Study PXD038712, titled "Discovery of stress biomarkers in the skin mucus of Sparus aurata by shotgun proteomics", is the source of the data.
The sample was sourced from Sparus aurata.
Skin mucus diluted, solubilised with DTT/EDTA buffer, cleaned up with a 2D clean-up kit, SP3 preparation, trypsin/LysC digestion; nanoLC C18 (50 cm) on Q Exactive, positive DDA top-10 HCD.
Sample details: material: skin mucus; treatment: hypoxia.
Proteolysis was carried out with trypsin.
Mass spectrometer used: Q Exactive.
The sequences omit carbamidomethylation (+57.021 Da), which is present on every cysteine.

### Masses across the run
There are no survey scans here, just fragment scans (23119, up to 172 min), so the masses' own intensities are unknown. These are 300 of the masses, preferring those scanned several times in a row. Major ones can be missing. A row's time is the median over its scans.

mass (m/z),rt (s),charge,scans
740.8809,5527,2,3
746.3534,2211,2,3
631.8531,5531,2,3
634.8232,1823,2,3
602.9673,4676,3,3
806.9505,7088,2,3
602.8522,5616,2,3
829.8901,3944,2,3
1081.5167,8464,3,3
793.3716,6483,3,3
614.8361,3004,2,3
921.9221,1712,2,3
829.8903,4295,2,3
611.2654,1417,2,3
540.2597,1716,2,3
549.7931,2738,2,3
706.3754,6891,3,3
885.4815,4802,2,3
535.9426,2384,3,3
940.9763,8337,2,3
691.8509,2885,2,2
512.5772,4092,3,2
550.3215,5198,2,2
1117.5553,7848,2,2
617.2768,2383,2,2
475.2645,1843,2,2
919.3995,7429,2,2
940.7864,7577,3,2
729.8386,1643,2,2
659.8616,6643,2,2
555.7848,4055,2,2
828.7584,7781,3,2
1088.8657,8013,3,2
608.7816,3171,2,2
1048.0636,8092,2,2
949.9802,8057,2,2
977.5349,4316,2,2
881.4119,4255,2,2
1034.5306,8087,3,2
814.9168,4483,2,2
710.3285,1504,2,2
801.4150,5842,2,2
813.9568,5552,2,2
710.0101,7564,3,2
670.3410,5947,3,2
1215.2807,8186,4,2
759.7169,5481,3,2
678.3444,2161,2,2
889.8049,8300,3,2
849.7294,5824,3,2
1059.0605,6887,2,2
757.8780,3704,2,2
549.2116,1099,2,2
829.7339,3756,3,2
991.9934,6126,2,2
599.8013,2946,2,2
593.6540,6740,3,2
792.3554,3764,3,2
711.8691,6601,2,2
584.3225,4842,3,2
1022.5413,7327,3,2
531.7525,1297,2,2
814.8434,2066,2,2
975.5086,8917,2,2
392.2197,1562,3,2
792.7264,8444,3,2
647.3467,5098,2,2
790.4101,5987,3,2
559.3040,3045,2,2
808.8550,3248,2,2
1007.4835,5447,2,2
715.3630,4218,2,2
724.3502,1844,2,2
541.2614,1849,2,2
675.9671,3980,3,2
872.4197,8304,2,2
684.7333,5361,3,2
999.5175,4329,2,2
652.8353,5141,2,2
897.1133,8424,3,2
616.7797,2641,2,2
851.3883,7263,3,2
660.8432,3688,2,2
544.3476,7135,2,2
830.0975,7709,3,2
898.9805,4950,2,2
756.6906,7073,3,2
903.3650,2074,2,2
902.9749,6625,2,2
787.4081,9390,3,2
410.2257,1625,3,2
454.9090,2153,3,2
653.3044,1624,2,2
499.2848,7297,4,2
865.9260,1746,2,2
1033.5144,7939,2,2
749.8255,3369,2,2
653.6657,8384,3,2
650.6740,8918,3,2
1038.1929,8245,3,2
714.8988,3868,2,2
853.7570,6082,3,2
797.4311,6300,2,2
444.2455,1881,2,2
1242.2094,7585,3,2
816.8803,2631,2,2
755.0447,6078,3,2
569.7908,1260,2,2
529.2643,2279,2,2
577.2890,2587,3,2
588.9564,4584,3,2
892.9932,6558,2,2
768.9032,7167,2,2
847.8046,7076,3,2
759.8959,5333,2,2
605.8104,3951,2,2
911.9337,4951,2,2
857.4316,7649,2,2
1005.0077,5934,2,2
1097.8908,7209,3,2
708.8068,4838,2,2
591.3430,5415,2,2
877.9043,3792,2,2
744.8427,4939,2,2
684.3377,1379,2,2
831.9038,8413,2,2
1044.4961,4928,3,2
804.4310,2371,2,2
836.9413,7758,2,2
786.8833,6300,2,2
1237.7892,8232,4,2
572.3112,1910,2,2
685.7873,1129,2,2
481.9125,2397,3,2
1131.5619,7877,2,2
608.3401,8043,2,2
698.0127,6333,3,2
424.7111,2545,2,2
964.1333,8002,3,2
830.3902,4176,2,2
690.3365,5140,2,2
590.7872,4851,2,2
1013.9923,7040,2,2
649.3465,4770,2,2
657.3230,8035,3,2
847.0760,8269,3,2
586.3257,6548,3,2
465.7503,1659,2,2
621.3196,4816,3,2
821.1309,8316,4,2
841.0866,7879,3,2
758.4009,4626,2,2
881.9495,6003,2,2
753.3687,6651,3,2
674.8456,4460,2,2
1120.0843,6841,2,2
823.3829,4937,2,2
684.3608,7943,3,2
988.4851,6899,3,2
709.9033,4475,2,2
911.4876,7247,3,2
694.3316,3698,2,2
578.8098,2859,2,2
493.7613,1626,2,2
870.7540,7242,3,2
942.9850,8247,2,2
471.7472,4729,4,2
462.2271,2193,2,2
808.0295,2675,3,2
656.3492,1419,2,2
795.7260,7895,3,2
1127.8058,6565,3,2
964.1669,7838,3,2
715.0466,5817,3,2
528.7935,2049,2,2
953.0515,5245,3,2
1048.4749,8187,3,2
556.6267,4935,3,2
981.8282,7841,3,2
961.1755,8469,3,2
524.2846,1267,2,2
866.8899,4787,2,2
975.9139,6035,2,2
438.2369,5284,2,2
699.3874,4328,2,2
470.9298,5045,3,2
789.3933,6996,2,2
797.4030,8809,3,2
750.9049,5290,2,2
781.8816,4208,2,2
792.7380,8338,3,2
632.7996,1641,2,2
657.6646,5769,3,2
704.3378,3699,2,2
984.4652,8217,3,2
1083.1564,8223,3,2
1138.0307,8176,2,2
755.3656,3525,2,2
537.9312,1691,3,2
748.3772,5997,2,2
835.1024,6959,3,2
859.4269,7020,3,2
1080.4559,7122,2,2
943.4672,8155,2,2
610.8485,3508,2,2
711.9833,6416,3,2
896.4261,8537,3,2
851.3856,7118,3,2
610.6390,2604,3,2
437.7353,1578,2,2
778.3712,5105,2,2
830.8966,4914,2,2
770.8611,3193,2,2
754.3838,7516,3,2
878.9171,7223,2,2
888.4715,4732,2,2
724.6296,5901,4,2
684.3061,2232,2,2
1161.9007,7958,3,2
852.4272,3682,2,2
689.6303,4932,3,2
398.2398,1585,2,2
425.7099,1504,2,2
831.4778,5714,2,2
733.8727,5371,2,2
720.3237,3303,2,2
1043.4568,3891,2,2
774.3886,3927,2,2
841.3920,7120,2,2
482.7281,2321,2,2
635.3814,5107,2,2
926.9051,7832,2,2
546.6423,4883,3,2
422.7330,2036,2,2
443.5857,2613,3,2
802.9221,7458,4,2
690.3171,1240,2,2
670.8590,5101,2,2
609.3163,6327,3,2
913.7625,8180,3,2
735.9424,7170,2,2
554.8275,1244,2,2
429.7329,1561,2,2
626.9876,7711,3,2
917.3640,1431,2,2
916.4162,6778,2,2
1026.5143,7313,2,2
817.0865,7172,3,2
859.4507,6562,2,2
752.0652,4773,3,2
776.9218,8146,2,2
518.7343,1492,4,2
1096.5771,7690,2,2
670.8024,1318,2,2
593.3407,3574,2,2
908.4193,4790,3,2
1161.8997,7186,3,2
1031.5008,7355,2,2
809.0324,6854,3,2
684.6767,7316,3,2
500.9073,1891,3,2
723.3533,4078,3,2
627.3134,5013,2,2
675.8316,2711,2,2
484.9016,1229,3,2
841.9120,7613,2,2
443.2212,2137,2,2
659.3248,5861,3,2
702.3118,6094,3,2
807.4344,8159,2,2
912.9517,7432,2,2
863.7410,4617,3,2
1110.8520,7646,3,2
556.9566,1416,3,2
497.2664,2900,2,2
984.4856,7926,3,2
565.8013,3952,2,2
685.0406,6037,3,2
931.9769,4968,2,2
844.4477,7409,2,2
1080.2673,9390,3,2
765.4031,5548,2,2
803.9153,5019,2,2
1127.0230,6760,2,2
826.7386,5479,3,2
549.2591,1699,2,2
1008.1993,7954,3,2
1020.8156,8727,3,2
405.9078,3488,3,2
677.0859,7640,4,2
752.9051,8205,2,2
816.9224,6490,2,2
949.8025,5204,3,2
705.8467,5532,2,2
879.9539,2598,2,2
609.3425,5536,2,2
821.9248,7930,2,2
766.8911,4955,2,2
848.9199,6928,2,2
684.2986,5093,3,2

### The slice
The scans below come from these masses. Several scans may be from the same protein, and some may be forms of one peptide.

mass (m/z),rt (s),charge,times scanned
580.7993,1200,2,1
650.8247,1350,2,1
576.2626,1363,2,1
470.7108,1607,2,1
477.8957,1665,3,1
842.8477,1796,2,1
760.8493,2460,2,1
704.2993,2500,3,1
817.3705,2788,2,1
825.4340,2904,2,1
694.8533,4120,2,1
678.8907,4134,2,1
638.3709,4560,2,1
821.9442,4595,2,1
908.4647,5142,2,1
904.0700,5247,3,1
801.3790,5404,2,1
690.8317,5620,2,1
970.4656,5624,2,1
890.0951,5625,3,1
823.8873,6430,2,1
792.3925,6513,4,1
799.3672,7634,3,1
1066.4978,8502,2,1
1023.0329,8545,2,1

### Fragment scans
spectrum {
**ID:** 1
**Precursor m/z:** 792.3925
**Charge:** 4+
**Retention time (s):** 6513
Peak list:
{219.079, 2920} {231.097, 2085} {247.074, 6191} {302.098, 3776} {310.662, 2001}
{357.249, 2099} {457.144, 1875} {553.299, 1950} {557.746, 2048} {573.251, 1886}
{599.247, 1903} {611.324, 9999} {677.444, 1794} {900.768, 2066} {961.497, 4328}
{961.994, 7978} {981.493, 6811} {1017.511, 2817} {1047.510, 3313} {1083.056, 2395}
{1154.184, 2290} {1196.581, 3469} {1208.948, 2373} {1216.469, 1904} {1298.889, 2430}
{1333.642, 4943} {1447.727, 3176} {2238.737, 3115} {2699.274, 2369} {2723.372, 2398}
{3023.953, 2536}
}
Assignment: MDADLGGTEILEPLQHIHSQPCIPNQPR (tentative)
Ion assignments: 611.324 [y5], 981.493 [y8], 1196.581 [y10], 1333.642 [y11], 961.497 [y16 2+], 247.074 [b2], 1017.511 [y17-NH3 2+], 219.079 [a2], 231.097 [TE internal], 302.098 [DAD internal], 961.994 [y16 2+ M+1]

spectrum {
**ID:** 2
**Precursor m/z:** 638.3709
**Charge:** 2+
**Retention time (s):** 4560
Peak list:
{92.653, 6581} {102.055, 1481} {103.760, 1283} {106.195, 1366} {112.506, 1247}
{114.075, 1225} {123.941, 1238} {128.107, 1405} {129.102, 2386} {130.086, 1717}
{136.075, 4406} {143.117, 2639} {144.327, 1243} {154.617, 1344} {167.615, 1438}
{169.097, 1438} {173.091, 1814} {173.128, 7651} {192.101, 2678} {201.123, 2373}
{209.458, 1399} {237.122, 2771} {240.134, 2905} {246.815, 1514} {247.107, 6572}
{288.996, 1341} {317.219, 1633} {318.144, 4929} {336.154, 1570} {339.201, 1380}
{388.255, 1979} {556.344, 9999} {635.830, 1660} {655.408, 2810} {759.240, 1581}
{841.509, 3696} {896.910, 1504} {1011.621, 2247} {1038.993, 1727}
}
Assignment: YTAVSVVPAALGK (confident)
Ion assignments: 317.219 [y3], 388.255 [y4], 556.344 [y6], 655.408 [y7], 841.509 [y9], 1011.621 [y11], 336.154 [b3], 129.102 [y1-H2O], 130.086 [y1-NH3], 247.107 [b2-H2O], 318.144 [b3-H2O], 237.122 [a2], 169.097 [PA internal], 173.091 [TA internal], 240.134 [PAA internal], 339.201 [VPAA internal], 136.075 [imm(Y)]

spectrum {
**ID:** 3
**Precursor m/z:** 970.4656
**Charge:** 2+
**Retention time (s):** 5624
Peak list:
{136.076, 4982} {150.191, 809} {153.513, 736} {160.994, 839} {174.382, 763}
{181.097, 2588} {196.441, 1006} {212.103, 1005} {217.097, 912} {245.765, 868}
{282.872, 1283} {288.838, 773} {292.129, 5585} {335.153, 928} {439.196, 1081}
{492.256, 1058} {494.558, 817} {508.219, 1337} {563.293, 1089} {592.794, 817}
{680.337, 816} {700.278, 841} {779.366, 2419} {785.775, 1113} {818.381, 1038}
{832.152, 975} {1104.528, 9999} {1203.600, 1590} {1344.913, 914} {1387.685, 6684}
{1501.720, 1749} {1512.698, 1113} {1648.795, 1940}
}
Assignment: YQFNPSVPLDSEAPGYR (confident)
Ion assignments: 492.256 [y4], 563.293 [y5], 779.366 [y7], 1104.528 [y10], 1203.600 [y11], 1387.685 [y13], 1501.720 [y14], 1648.795 [y15], 292.129 [b2], 439.196 [b3], 818.381 [b7-H2O], 212.103 [NP internal], 136.076 [imm(Y)]

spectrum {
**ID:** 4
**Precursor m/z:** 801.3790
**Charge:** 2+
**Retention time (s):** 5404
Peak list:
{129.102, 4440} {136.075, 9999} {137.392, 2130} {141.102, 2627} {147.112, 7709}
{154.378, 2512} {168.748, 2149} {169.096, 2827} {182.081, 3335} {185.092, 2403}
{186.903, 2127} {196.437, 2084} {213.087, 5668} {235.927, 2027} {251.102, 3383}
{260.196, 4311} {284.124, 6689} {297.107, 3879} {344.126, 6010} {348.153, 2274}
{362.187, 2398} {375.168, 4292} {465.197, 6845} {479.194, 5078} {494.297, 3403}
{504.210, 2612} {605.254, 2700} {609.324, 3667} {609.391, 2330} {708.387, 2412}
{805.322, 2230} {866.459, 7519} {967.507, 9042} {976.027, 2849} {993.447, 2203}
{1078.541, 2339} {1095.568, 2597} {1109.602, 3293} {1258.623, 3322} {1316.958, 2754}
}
Assignment: MPDYQTSAVDAYLK (confident)
Ion assignments: 147.112 [y1], 260.196 [y2], 494.297 [y4], 609.324 [y5], 708.387 [y6], 866.459 [y8], 967.507 [y9], 1095.568 [y10], 1258.623 [y11], 344.126 [b3], 129.102 [y1-H2O], 1078.541 [y10-NH3], 805.322 [b7-H2O], 185.092 [PD-CO internal], 213.087 [PD internal], 504.210 [PDYQ internal], 605.254 [PDYQT internal], 136.075 [imm(Y)]

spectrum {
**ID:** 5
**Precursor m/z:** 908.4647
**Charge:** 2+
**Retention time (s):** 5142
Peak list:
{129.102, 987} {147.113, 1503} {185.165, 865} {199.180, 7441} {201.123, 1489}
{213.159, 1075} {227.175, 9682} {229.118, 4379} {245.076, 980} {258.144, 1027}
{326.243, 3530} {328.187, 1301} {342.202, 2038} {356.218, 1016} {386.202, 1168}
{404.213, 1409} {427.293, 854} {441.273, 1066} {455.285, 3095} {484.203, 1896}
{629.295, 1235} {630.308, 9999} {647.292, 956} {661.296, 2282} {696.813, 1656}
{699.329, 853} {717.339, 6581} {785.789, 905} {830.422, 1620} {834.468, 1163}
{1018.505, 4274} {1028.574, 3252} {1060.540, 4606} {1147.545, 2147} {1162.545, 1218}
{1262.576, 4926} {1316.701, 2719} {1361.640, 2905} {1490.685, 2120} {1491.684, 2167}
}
Assignment: LLVEVDESTLSPEEQK (confident)
Ion assignments: 147.113 [y1], 404.213 [y3], 630.308 [y5], 717.339 [y6], 830.422 [y7], 1018.505 [y9], 1147.545 [y10], 1262.576 [y11], 1361.640 [y12], 1490.685 [y13], 227.175 [b2], 326.243 [b3], 455.285 [b4], 129.102 [y1-H2O], 258.144 [y2-NH3], 386.202 [y3-H2O], 699.329 [y6-H2O], 199.180 [a2], 427.293 [a4], 185.165 [LV-CO internal], 201.123 [LS internal], 213.159 [LV internal], 229.118 [VE internal], 245.076 [DE internal], 328.187 [VEV internal], 342.202 [LVE internal], 441.273 [LVEV internal], 484.203 [PEEQ internal], 1491.684 [y13 M+1]

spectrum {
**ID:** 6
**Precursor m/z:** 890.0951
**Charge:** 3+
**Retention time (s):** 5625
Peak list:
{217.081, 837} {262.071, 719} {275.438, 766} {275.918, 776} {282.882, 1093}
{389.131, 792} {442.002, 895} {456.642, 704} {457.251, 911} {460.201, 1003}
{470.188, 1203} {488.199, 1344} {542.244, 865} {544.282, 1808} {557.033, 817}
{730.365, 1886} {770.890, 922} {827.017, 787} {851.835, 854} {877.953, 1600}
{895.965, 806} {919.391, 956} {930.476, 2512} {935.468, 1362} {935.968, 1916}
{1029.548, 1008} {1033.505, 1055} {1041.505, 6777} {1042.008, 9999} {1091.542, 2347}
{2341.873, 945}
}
Assignment: SEDGVVPDDLTPEEQQELENIRR (fairly confident)
Ion assignments: 770.890 [y12 2+], 877.953 [y14 2+], 935.468 [y15 2+], 1041.505 [y17 2+], 217.081 [b2], 389.131 [b4], 488.199 [b5], 470.188 [b5-H2O], 460.201 [a5], 542.244 [PDDLT internal], 935.968 [y15 2+ M+1], 1042.008 [y17 2+ M+1]

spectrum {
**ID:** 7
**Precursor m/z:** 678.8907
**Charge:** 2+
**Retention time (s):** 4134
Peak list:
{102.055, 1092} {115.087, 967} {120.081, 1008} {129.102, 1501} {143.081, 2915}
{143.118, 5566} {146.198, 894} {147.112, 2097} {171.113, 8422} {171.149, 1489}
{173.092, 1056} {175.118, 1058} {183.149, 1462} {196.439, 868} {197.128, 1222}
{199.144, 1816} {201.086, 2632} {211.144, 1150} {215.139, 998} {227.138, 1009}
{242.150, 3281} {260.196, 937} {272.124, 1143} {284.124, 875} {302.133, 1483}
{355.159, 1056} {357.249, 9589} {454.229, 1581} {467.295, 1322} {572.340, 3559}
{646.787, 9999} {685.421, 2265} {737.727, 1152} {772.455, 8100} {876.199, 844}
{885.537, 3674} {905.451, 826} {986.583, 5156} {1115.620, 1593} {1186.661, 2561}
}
Assignment: VAAETLSLSQPLK (confident)
Ion assignments: 147.112 [y1], 260.196 [y2], 357.249 [y3], 572.340 [y5], 685.421 [y6], 772.455 [y7], 885.537 [y8], 986.583 [y9], 1115.620 [y10], 1186.661 [y11], 171.113 [b2], 242.150 [b3], 129.102 [y1-H2O], 467.295 [y4-H2O], 454.229 [b5-H2O], 143.118 [a2], 115.087 [AA-CO internal], 143.081 [AA internal], 173.092 [AE-CO internal], 183.149 [PL-CO internal], 197.128 [TL-H2O internal], 201.086 [AE internal], 211.144 [PL internal], 215.139 [TL internal], 272.124 [AAE internal], 284.124 [AET-H2O internal], 302.133 [AET internal], 102.055 [imm(E)]

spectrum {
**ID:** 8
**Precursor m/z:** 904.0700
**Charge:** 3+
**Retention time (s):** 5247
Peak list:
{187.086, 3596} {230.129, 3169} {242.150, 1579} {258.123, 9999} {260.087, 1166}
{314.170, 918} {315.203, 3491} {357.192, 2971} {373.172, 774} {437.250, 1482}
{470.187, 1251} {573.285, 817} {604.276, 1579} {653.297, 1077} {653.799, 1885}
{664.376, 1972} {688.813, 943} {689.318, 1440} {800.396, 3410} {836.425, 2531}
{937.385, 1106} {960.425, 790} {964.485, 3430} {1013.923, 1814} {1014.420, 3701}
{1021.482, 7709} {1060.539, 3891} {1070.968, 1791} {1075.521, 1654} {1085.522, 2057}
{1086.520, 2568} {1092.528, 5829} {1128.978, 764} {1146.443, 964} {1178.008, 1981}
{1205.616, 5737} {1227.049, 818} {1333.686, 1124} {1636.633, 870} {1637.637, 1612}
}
Assignment: AWVVDLPGHVCGGCGGQCPVCEPAK (fairly confident)
Ion assignments: 315.203 [y3], 604.276 [y5], 800.396 [y7], 960.425 [y8], 1636.633 [y15], 1013.923 [y19 2+], 1227.049 [y23 2+], 258.123 [b2], 357.192 [b3], 230.129 [a2], 314.170 [VVD internal], 1014.420 [y19 2+ M+1], 1637.637 [y15 M+1]

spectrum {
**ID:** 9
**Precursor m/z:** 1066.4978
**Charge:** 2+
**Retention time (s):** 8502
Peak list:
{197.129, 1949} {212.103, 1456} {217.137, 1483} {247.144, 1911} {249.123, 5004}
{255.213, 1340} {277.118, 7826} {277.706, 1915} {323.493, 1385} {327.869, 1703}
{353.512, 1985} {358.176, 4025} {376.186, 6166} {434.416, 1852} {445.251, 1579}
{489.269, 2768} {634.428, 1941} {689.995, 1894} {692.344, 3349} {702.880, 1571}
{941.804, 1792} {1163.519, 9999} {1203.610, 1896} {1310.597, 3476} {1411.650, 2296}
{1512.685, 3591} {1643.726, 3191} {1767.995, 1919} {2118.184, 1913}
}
Assignment: EFVLMTTFPNMELTDESK (fairly confident)
Ion assignments: 692.344 [y6], 1163.519 [y10], 1310.597 [y11], 1411.650 [y12], 1512.685 [y13], 1643.726 [y14], 277.118 [b2], 376.186 [b3], 489.269 [b4], 358.176 [b3-H2O], 249.123 [a2], 212.103 [PN internal], 247.144 [FV internal]

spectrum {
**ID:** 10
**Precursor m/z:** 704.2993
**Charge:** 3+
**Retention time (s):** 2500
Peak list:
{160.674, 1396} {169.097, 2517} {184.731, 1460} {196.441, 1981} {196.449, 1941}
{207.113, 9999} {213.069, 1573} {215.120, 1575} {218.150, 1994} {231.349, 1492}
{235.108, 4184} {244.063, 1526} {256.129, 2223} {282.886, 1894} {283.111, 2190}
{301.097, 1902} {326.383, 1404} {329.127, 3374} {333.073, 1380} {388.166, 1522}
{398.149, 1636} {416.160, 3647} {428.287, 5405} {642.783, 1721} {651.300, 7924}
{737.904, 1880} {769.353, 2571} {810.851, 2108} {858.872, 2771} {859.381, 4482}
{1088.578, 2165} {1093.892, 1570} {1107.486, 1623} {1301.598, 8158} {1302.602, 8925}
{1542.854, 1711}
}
Assignment: SFCPASCPPNSHYEVCAK (fairly confident)
Ion assignments: 218.150 [y2], 769.353 [y6], 1107.486 [y9], 1301.598 [y11], 651.300 [y11 2+], 858.872 [y15 2+], 235.108 [b2], 642.783 [y11-NH3 2+], 207.113 [a2], 256.129 [PAS internal], 329.127 [CPA internal], 416.160 [CPAS internal], 859.381 [y15 2+ M+1], 1302.602 [y11 M+1]

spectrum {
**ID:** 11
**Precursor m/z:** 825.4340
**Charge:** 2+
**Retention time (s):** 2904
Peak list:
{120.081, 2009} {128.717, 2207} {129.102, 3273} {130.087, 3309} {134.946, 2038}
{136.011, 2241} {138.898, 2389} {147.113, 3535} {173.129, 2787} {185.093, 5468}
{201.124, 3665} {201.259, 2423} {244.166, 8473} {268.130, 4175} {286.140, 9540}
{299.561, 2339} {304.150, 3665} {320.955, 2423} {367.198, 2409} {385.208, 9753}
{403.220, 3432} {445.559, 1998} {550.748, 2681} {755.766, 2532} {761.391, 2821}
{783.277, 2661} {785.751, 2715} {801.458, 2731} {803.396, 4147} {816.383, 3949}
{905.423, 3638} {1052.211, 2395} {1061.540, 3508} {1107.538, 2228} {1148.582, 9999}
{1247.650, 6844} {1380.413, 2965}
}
Assignment: TTTVVSSSSSLQEVPK (fairly confident)
Ion assignments: 147.113 [y1], 244.166 [y2], 1061.540 [y10], 1148.582 [y11], 1247.650 [y12], 304.150 [b3], 403.220 [b4], 129.102 [y1-H2O], 130.087 [y1-NH3], 185.093 [b2-H2O], 286.140 [b3-H2O], 385.208 [b4-H2O], 173.129 [TV-CO internal], 201.124 [TV internal]

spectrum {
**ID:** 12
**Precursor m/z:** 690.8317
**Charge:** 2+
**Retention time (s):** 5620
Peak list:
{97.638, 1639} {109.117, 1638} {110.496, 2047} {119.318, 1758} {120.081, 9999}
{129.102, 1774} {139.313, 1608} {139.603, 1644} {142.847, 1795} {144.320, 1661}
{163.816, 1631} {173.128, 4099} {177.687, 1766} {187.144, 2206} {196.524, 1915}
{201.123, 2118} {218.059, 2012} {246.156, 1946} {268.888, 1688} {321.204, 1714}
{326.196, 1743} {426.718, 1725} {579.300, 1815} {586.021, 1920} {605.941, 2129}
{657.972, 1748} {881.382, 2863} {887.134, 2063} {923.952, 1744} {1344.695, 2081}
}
Assignment: KESPYMSPSQAR (tentative)
Ion assignments: 246.156 [y2]

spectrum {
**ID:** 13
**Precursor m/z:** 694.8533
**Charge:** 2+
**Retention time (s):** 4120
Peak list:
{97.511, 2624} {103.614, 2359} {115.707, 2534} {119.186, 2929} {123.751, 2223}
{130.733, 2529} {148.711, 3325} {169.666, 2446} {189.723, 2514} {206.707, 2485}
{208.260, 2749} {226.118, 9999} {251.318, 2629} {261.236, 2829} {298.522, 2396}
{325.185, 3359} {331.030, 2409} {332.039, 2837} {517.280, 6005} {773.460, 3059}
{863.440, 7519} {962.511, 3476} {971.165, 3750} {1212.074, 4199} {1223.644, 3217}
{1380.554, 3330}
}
Assignment: SNPQVGAAFPCIK (fairly confident)
Ion assignments: 517.280 [y4], 863.440 [y8], 962.511 [y9]

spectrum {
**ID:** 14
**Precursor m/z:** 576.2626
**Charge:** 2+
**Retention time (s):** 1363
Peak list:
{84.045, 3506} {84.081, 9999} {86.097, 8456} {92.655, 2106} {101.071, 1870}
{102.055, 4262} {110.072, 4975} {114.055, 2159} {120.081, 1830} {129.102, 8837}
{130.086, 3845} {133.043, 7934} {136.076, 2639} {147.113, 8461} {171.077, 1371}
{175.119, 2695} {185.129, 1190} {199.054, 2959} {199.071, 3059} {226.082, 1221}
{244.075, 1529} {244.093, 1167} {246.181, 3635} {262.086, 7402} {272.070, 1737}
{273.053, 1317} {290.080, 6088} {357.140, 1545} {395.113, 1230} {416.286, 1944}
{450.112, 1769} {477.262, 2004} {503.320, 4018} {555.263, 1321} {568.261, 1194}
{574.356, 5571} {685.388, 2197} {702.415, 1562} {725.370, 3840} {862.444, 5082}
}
Assignment: CECQASGLVK (confident)
Ion assignments: 147.113 [y1], 246.181 [y2], 416.286 [y4], 503.320 [y5], 574.356 [y6], 702.415 [y7], 862.444 [y8], 290.080 [b2], 450.112 [b3], 129.102 [y1-H2O], 130.086 [y1-NH3], 685.388 [y7-NH3], 272.070 [b2-H2O], 133.043 [a1], 262.086 [a2], 84.045 [imm(E-H2O)], 84.081 [imm(K-NH3)], 86.097 [imm(L/I)], 101.071 [imm(Q)], 102.055 [imm(E)]

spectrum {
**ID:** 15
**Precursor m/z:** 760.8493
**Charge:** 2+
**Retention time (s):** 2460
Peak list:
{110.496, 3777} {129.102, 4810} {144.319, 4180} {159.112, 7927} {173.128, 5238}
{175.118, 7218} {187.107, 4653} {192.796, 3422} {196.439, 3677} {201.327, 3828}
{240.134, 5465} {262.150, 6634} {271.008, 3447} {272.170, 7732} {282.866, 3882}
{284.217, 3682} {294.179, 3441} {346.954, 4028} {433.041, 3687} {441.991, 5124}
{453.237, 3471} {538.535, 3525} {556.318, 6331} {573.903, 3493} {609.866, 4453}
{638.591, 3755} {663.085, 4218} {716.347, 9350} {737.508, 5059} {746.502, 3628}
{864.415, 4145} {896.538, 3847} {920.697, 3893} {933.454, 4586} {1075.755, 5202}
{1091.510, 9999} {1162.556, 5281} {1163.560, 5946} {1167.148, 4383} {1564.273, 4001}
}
Assignment: SVQDNNFCAVNPR (confident)
Ion assignments: 175.118 [y1], 272.170 [y2], 556.318 [y5], 716.347 [y6], 1091.510 [y9], 187.107 [b2], 159.112 [a2]

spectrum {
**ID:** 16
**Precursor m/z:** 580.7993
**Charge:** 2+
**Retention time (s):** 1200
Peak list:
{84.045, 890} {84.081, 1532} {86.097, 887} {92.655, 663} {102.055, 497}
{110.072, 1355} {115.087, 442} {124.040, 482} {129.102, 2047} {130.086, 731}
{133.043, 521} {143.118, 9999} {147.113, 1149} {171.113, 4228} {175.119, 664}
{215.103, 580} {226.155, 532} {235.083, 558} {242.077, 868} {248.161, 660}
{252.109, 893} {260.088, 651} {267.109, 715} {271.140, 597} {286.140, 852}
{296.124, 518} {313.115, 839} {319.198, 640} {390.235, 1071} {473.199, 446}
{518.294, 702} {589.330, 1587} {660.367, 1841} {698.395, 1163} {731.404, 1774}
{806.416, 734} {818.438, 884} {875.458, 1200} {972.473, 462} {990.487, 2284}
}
Assignment: AVN(+0.98)GSAAAQAATK (confident)
Ion assignments: 147.113 [y1], 248.161 [y2], 319.198 [y3], 390.235 [y4], 518.294 [y5], 589.330 [y6], 660.367 [y7], 731.404 [y8], 818.438 [y9], 875.458 [y10], 990.487 [y11], 171.113 [b2], 286.140 [b3], 129.102 [y1-H2O], 130.086 [y1-NH3], 972.473 [y11-H2O], 143.118 [a2], 215.103 [VN(+0.98) internal], 242.077 [N(+0.98)GS-H2O internal], 260.088 [N(+0.98)GS internal], 271.140 [AAQ internal], 84.045 [imm(Q-NH3)], 84.081 [imm(K-NH3)]

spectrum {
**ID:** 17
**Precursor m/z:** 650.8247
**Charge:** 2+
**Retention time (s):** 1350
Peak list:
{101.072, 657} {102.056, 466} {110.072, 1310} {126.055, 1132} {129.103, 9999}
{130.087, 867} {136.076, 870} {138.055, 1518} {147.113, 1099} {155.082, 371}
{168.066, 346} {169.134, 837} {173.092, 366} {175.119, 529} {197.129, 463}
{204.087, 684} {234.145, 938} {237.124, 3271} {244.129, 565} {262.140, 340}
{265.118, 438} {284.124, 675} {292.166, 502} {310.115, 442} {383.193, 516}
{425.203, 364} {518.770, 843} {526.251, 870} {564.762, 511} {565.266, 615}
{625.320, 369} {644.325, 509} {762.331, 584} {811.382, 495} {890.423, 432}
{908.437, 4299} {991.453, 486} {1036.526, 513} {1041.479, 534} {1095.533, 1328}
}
Assignment: TYKPGEVTYDK (confident)
Ion assignments: 147.113 [y1], 262.140 [y2], 425.203 [y3], 526.251 [y4], 625.320 [y5], 811.382 [y7], 908.437 [y8], 1036.526 [y9], 518.770 [y9 2+], 265.118 [b2], 129.103 [y1-H2O], 130.087 [y1-NH3], 244.129 [y2-H2O], 890.423 [y8-H2O], 237.124 [a2], 284.124 [PGE internal], 383.193 [PGEV internal], 102.056 [imm(E)], 136.076 [imm(Y)]

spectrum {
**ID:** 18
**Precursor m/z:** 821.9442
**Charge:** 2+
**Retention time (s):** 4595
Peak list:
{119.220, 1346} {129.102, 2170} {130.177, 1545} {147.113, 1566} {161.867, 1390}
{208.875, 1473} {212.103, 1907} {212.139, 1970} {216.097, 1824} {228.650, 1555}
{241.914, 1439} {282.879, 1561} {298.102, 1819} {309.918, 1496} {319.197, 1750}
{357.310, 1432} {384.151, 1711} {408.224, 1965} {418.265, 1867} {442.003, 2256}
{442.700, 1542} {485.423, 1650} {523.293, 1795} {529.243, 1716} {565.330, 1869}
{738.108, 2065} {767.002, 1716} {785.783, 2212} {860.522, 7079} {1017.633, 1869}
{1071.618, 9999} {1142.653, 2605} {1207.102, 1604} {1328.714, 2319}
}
Assignment: VSQGEAPNPVVFVATK (confident)
Ion assignments: 147.113 [y1], 319.197 [y3], 418.265 [y4], 565.330 [y5], 860.522 [y8], 1071.618 [y10], 1142.653 [y11], 1328.714 [y13], 129.102 [y1-H2O], 408.224 [PNPV internal]

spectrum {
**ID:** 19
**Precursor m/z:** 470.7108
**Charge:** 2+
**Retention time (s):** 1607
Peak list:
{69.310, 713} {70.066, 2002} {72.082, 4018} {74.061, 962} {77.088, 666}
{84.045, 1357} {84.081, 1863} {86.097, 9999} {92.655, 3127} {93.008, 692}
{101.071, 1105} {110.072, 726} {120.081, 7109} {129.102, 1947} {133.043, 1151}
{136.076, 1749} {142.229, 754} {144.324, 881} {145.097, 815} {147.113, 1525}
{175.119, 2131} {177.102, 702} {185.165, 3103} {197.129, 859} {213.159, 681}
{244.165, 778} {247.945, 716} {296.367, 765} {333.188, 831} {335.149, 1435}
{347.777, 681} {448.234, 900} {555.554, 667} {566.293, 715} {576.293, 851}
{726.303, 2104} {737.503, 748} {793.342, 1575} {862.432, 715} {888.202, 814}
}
Assignment: FGCQICR (confident)
Ion assignments: 175.119 [y1], 335.149 [y2], 448.234 [y3], 576.293 [y4], 793.342 [y6], 177.102 [a2], 84.045 [imm(Q-NH3)], 86.097 [imm(L/I)], 101.071 [imm(Q)], 120.081 [imm(F)], 133.043 [imm(C(cam))]

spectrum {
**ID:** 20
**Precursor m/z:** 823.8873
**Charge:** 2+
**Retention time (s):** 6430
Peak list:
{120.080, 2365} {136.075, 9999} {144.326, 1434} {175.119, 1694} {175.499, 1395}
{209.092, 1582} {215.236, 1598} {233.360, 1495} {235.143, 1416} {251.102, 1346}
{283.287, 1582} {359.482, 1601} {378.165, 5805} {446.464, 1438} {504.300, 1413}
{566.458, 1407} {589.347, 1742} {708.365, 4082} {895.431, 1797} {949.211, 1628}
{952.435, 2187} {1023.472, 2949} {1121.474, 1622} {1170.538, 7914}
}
Assignment: VDYVFAEN(+0.98)GLEAYR (fairly confident)
Ion assignments: 175.119 [y1], 708.365 [y6], 952.435 [y8], 1023.472 [y9], 1170.538 [y10], 378.165 [b3], 120.080 [imm(F)], 136.075 [imm(Y)]

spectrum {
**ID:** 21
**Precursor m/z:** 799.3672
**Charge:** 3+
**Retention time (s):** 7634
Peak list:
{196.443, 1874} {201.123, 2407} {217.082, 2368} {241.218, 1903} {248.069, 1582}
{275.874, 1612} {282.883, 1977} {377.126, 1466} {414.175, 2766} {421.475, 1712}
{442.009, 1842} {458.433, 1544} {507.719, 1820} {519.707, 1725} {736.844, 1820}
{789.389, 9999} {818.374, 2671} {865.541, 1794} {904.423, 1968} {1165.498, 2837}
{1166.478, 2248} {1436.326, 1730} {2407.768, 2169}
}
Assignment: EFHISGFMTDVDLDPGCTLNK (fairly confident)
Ion assignments: 789.389 [y7], 904.423 [y8], 414.175 [b3], 818.374 [b7], 1165.498 [b10]

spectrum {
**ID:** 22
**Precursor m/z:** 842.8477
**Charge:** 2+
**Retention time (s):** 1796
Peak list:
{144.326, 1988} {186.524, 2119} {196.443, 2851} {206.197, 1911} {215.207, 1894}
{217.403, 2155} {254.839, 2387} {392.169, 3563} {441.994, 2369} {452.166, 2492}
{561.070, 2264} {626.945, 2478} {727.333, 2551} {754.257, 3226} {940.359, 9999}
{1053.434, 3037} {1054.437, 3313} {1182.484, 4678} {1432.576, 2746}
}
Assignment: TGQSEELVSCSDCGR (fairly confident)
Ion assignments: 392.169 [y3], 754.257 [y6], 940.359 [y8], 1053.434 [y9], 1182.484 [y10], 1054.437 [y9 M+1]

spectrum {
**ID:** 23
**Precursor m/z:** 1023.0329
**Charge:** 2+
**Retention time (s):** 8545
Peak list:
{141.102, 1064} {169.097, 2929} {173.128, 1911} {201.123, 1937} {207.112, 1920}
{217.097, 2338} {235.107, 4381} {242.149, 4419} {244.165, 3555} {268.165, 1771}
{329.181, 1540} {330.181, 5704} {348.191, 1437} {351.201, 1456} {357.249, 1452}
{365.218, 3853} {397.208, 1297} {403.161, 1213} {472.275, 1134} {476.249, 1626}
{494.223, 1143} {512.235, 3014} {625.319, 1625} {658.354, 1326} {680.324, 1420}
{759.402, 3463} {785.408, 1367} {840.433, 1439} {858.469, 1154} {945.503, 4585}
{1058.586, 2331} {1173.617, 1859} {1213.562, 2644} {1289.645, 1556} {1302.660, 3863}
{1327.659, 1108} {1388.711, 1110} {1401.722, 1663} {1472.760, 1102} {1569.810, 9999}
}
Assignment: FSLQPAVEDISVTWDLPK (confident)
Ion assignments: 244.165 [y2], 357.249 [y3], 472.275 [y4], 658.354 [y5], 759.402 [y6], 858.469 [y7], 945.503 [y8], 1058.586 [y9], 1173.617 [y10], 1302.660 [y11], 1401.722 [y12], 1472.760 [y13], 1569.810 [y14], 785.408 [y14 2+], 235.107 [b2], 348.191 [b3], 476.249 [b4], 840.433 [y15-H2O 2+], 217.097 [b2-H2O], 330.181 [b3-H2O], 207.112 [a2], 141.102 [PA-CO internal], 169.097 [PA internal], 173.128 [SL-CO internal], 201.123 [SL internal], 242.149 [LQ internal], 268.165 [PAV internal], 329.181 [SLQ internal], 397.208 [PAVE internal], 403.161 [TWD internal], 512.235 [PAVED internal], 625.319 [PAVEDI internal]

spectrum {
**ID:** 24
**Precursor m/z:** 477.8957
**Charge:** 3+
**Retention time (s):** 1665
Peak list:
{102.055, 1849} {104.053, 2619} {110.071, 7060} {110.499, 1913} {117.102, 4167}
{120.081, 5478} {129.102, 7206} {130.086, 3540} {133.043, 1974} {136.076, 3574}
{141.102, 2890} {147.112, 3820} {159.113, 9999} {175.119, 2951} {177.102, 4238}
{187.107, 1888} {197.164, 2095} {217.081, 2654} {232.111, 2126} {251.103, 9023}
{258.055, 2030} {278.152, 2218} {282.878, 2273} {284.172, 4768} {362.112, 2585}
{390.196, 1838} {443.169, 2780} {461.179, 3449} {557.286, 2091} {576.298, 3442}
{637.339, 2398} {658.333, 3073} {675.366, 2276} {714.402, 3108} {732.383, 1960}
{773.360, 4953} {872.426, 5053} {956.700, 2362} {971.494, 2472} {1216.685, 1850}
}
Assignment: VCNSVVDTCLHK (confident)
Ion assignments: 147.112 [y1], 284.172 [y2], 557.286 [y4], 658.333 [y5], 773.360 [y6], 872.426 [y7], 971.494 [y8], 461.179 [b4], 129.102 [y1-H2O], 130.086 [y1-NH3], 443.169 [b4-H2O], 232.111 [a2], 362.112 [CNS internal], 110.071 [imm(H)], 133.043 [imm(C(cam))]

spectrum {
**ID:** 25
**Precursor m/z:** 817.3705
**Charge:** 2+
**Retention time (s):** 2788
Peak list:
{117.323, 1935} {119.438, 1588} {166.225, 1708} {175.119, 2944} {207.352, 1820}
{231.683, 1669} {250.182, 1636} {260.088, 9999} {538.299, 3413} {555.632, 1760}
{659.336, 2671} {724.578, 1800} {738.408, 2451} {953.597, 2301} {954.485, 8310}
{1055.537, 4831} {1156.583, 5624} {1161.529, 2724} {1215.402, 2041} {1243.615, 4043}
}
Assignment: no confident match

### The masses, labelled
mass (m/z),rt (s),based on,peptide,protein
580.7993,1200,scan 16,AVN(+0.98)GSAAAQAATK,SF3B1
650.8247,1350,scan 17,TYKPGEVTYDK,FCGBP
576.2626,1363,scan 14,CECQASGLVK,FCGBP
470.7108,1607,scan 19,FGCQICR,prxl2b
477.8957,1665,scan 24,VCNSVVDTCLHK,ppm1bb
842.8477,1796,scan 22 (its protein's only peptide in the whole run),TGQSEELVSCSDCGR,dpf2 (rests on one peptide)
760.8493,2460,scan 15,SVQDNNFCAVNPR,CORO2A
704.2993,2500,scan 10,SFCPASCPPNSHYEVCAK,FCGBP
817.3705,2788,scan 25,unknown,-
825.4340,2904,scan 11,TTTVVSSSSSLQEVPK,LMO7
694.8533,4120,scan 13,SNPQVGAAFPCIK,XRCC5
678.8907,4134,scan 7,VAAETLSLSQPLK,SEPTIN8
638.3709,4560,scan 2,YTAVSVVPAALGK,prxl2b
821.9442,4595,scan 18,VSQGEAPNPVVFVATK,MTA2
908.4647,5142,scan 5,LLVEVDESTLSPEEQK,SF3B1
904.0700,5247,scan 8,AWVVDLPGHVCGGCGGQCPVCEPAK,FCGBP
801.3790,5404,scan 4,MPDYQTSAVDAYLK,TPP1
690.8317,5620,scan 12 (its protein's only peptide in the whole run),KESPYMSPSQAR (uncertain),"alpk3a, if the peptide is right (rests on one peptide)"
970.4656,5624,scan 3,YQFNPSVPLDSEAPGYR,a variant or close relative of Interferon-induced protein 44-like (A0A671V4W5)
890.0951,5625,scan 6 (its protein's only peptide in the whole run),SEDGVVPDDLTPEEQQELENIRR,CYTH1 (rests on one peptide)
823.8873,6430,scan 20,VDYVFAEN(+0.98)GLEAYR,PMM2
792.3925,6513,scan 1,MDADLGGTEILEPLQHIHSQPCIPNQPR (uncertain),"von Willebrand factor A domain-containing protein 5A-like (A0A671W736), if the peptide is right"
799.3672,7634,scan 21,EFHISGFMTDVDLDPGCTLNK,TARS1
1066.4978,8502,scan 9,EFVLMTTFPNMELTDESK,NSFL1C
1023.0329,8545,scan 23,FSLQPAVEDISVTWDLPK,von Willebrand factor A domain-containing protein 5A-like (A0A671W736)

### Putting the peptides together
- Scans 2 and 19: 2 peptides of Prostamide/prostaglandin F synthase (prxl2b, A0A671W319). These scans cover residues 41-47 and 107-119 of its 200 residues.
- Scans 5 and 16: 2 peptides of Splicing factor 3B subunit 1 (SF3B1, A0A671YK81). These scans cover residues 184-196 and 488-503 of its 1314 residues.
- Scans 8, 10, 14 and 17: 4 peptides of Fc gamma binding protein (FCGBP, A0A671TVG4). These scans cover residues 1532-1542, 2557-2581, 2656-2673 and 2739-2748 of its 2948 residues.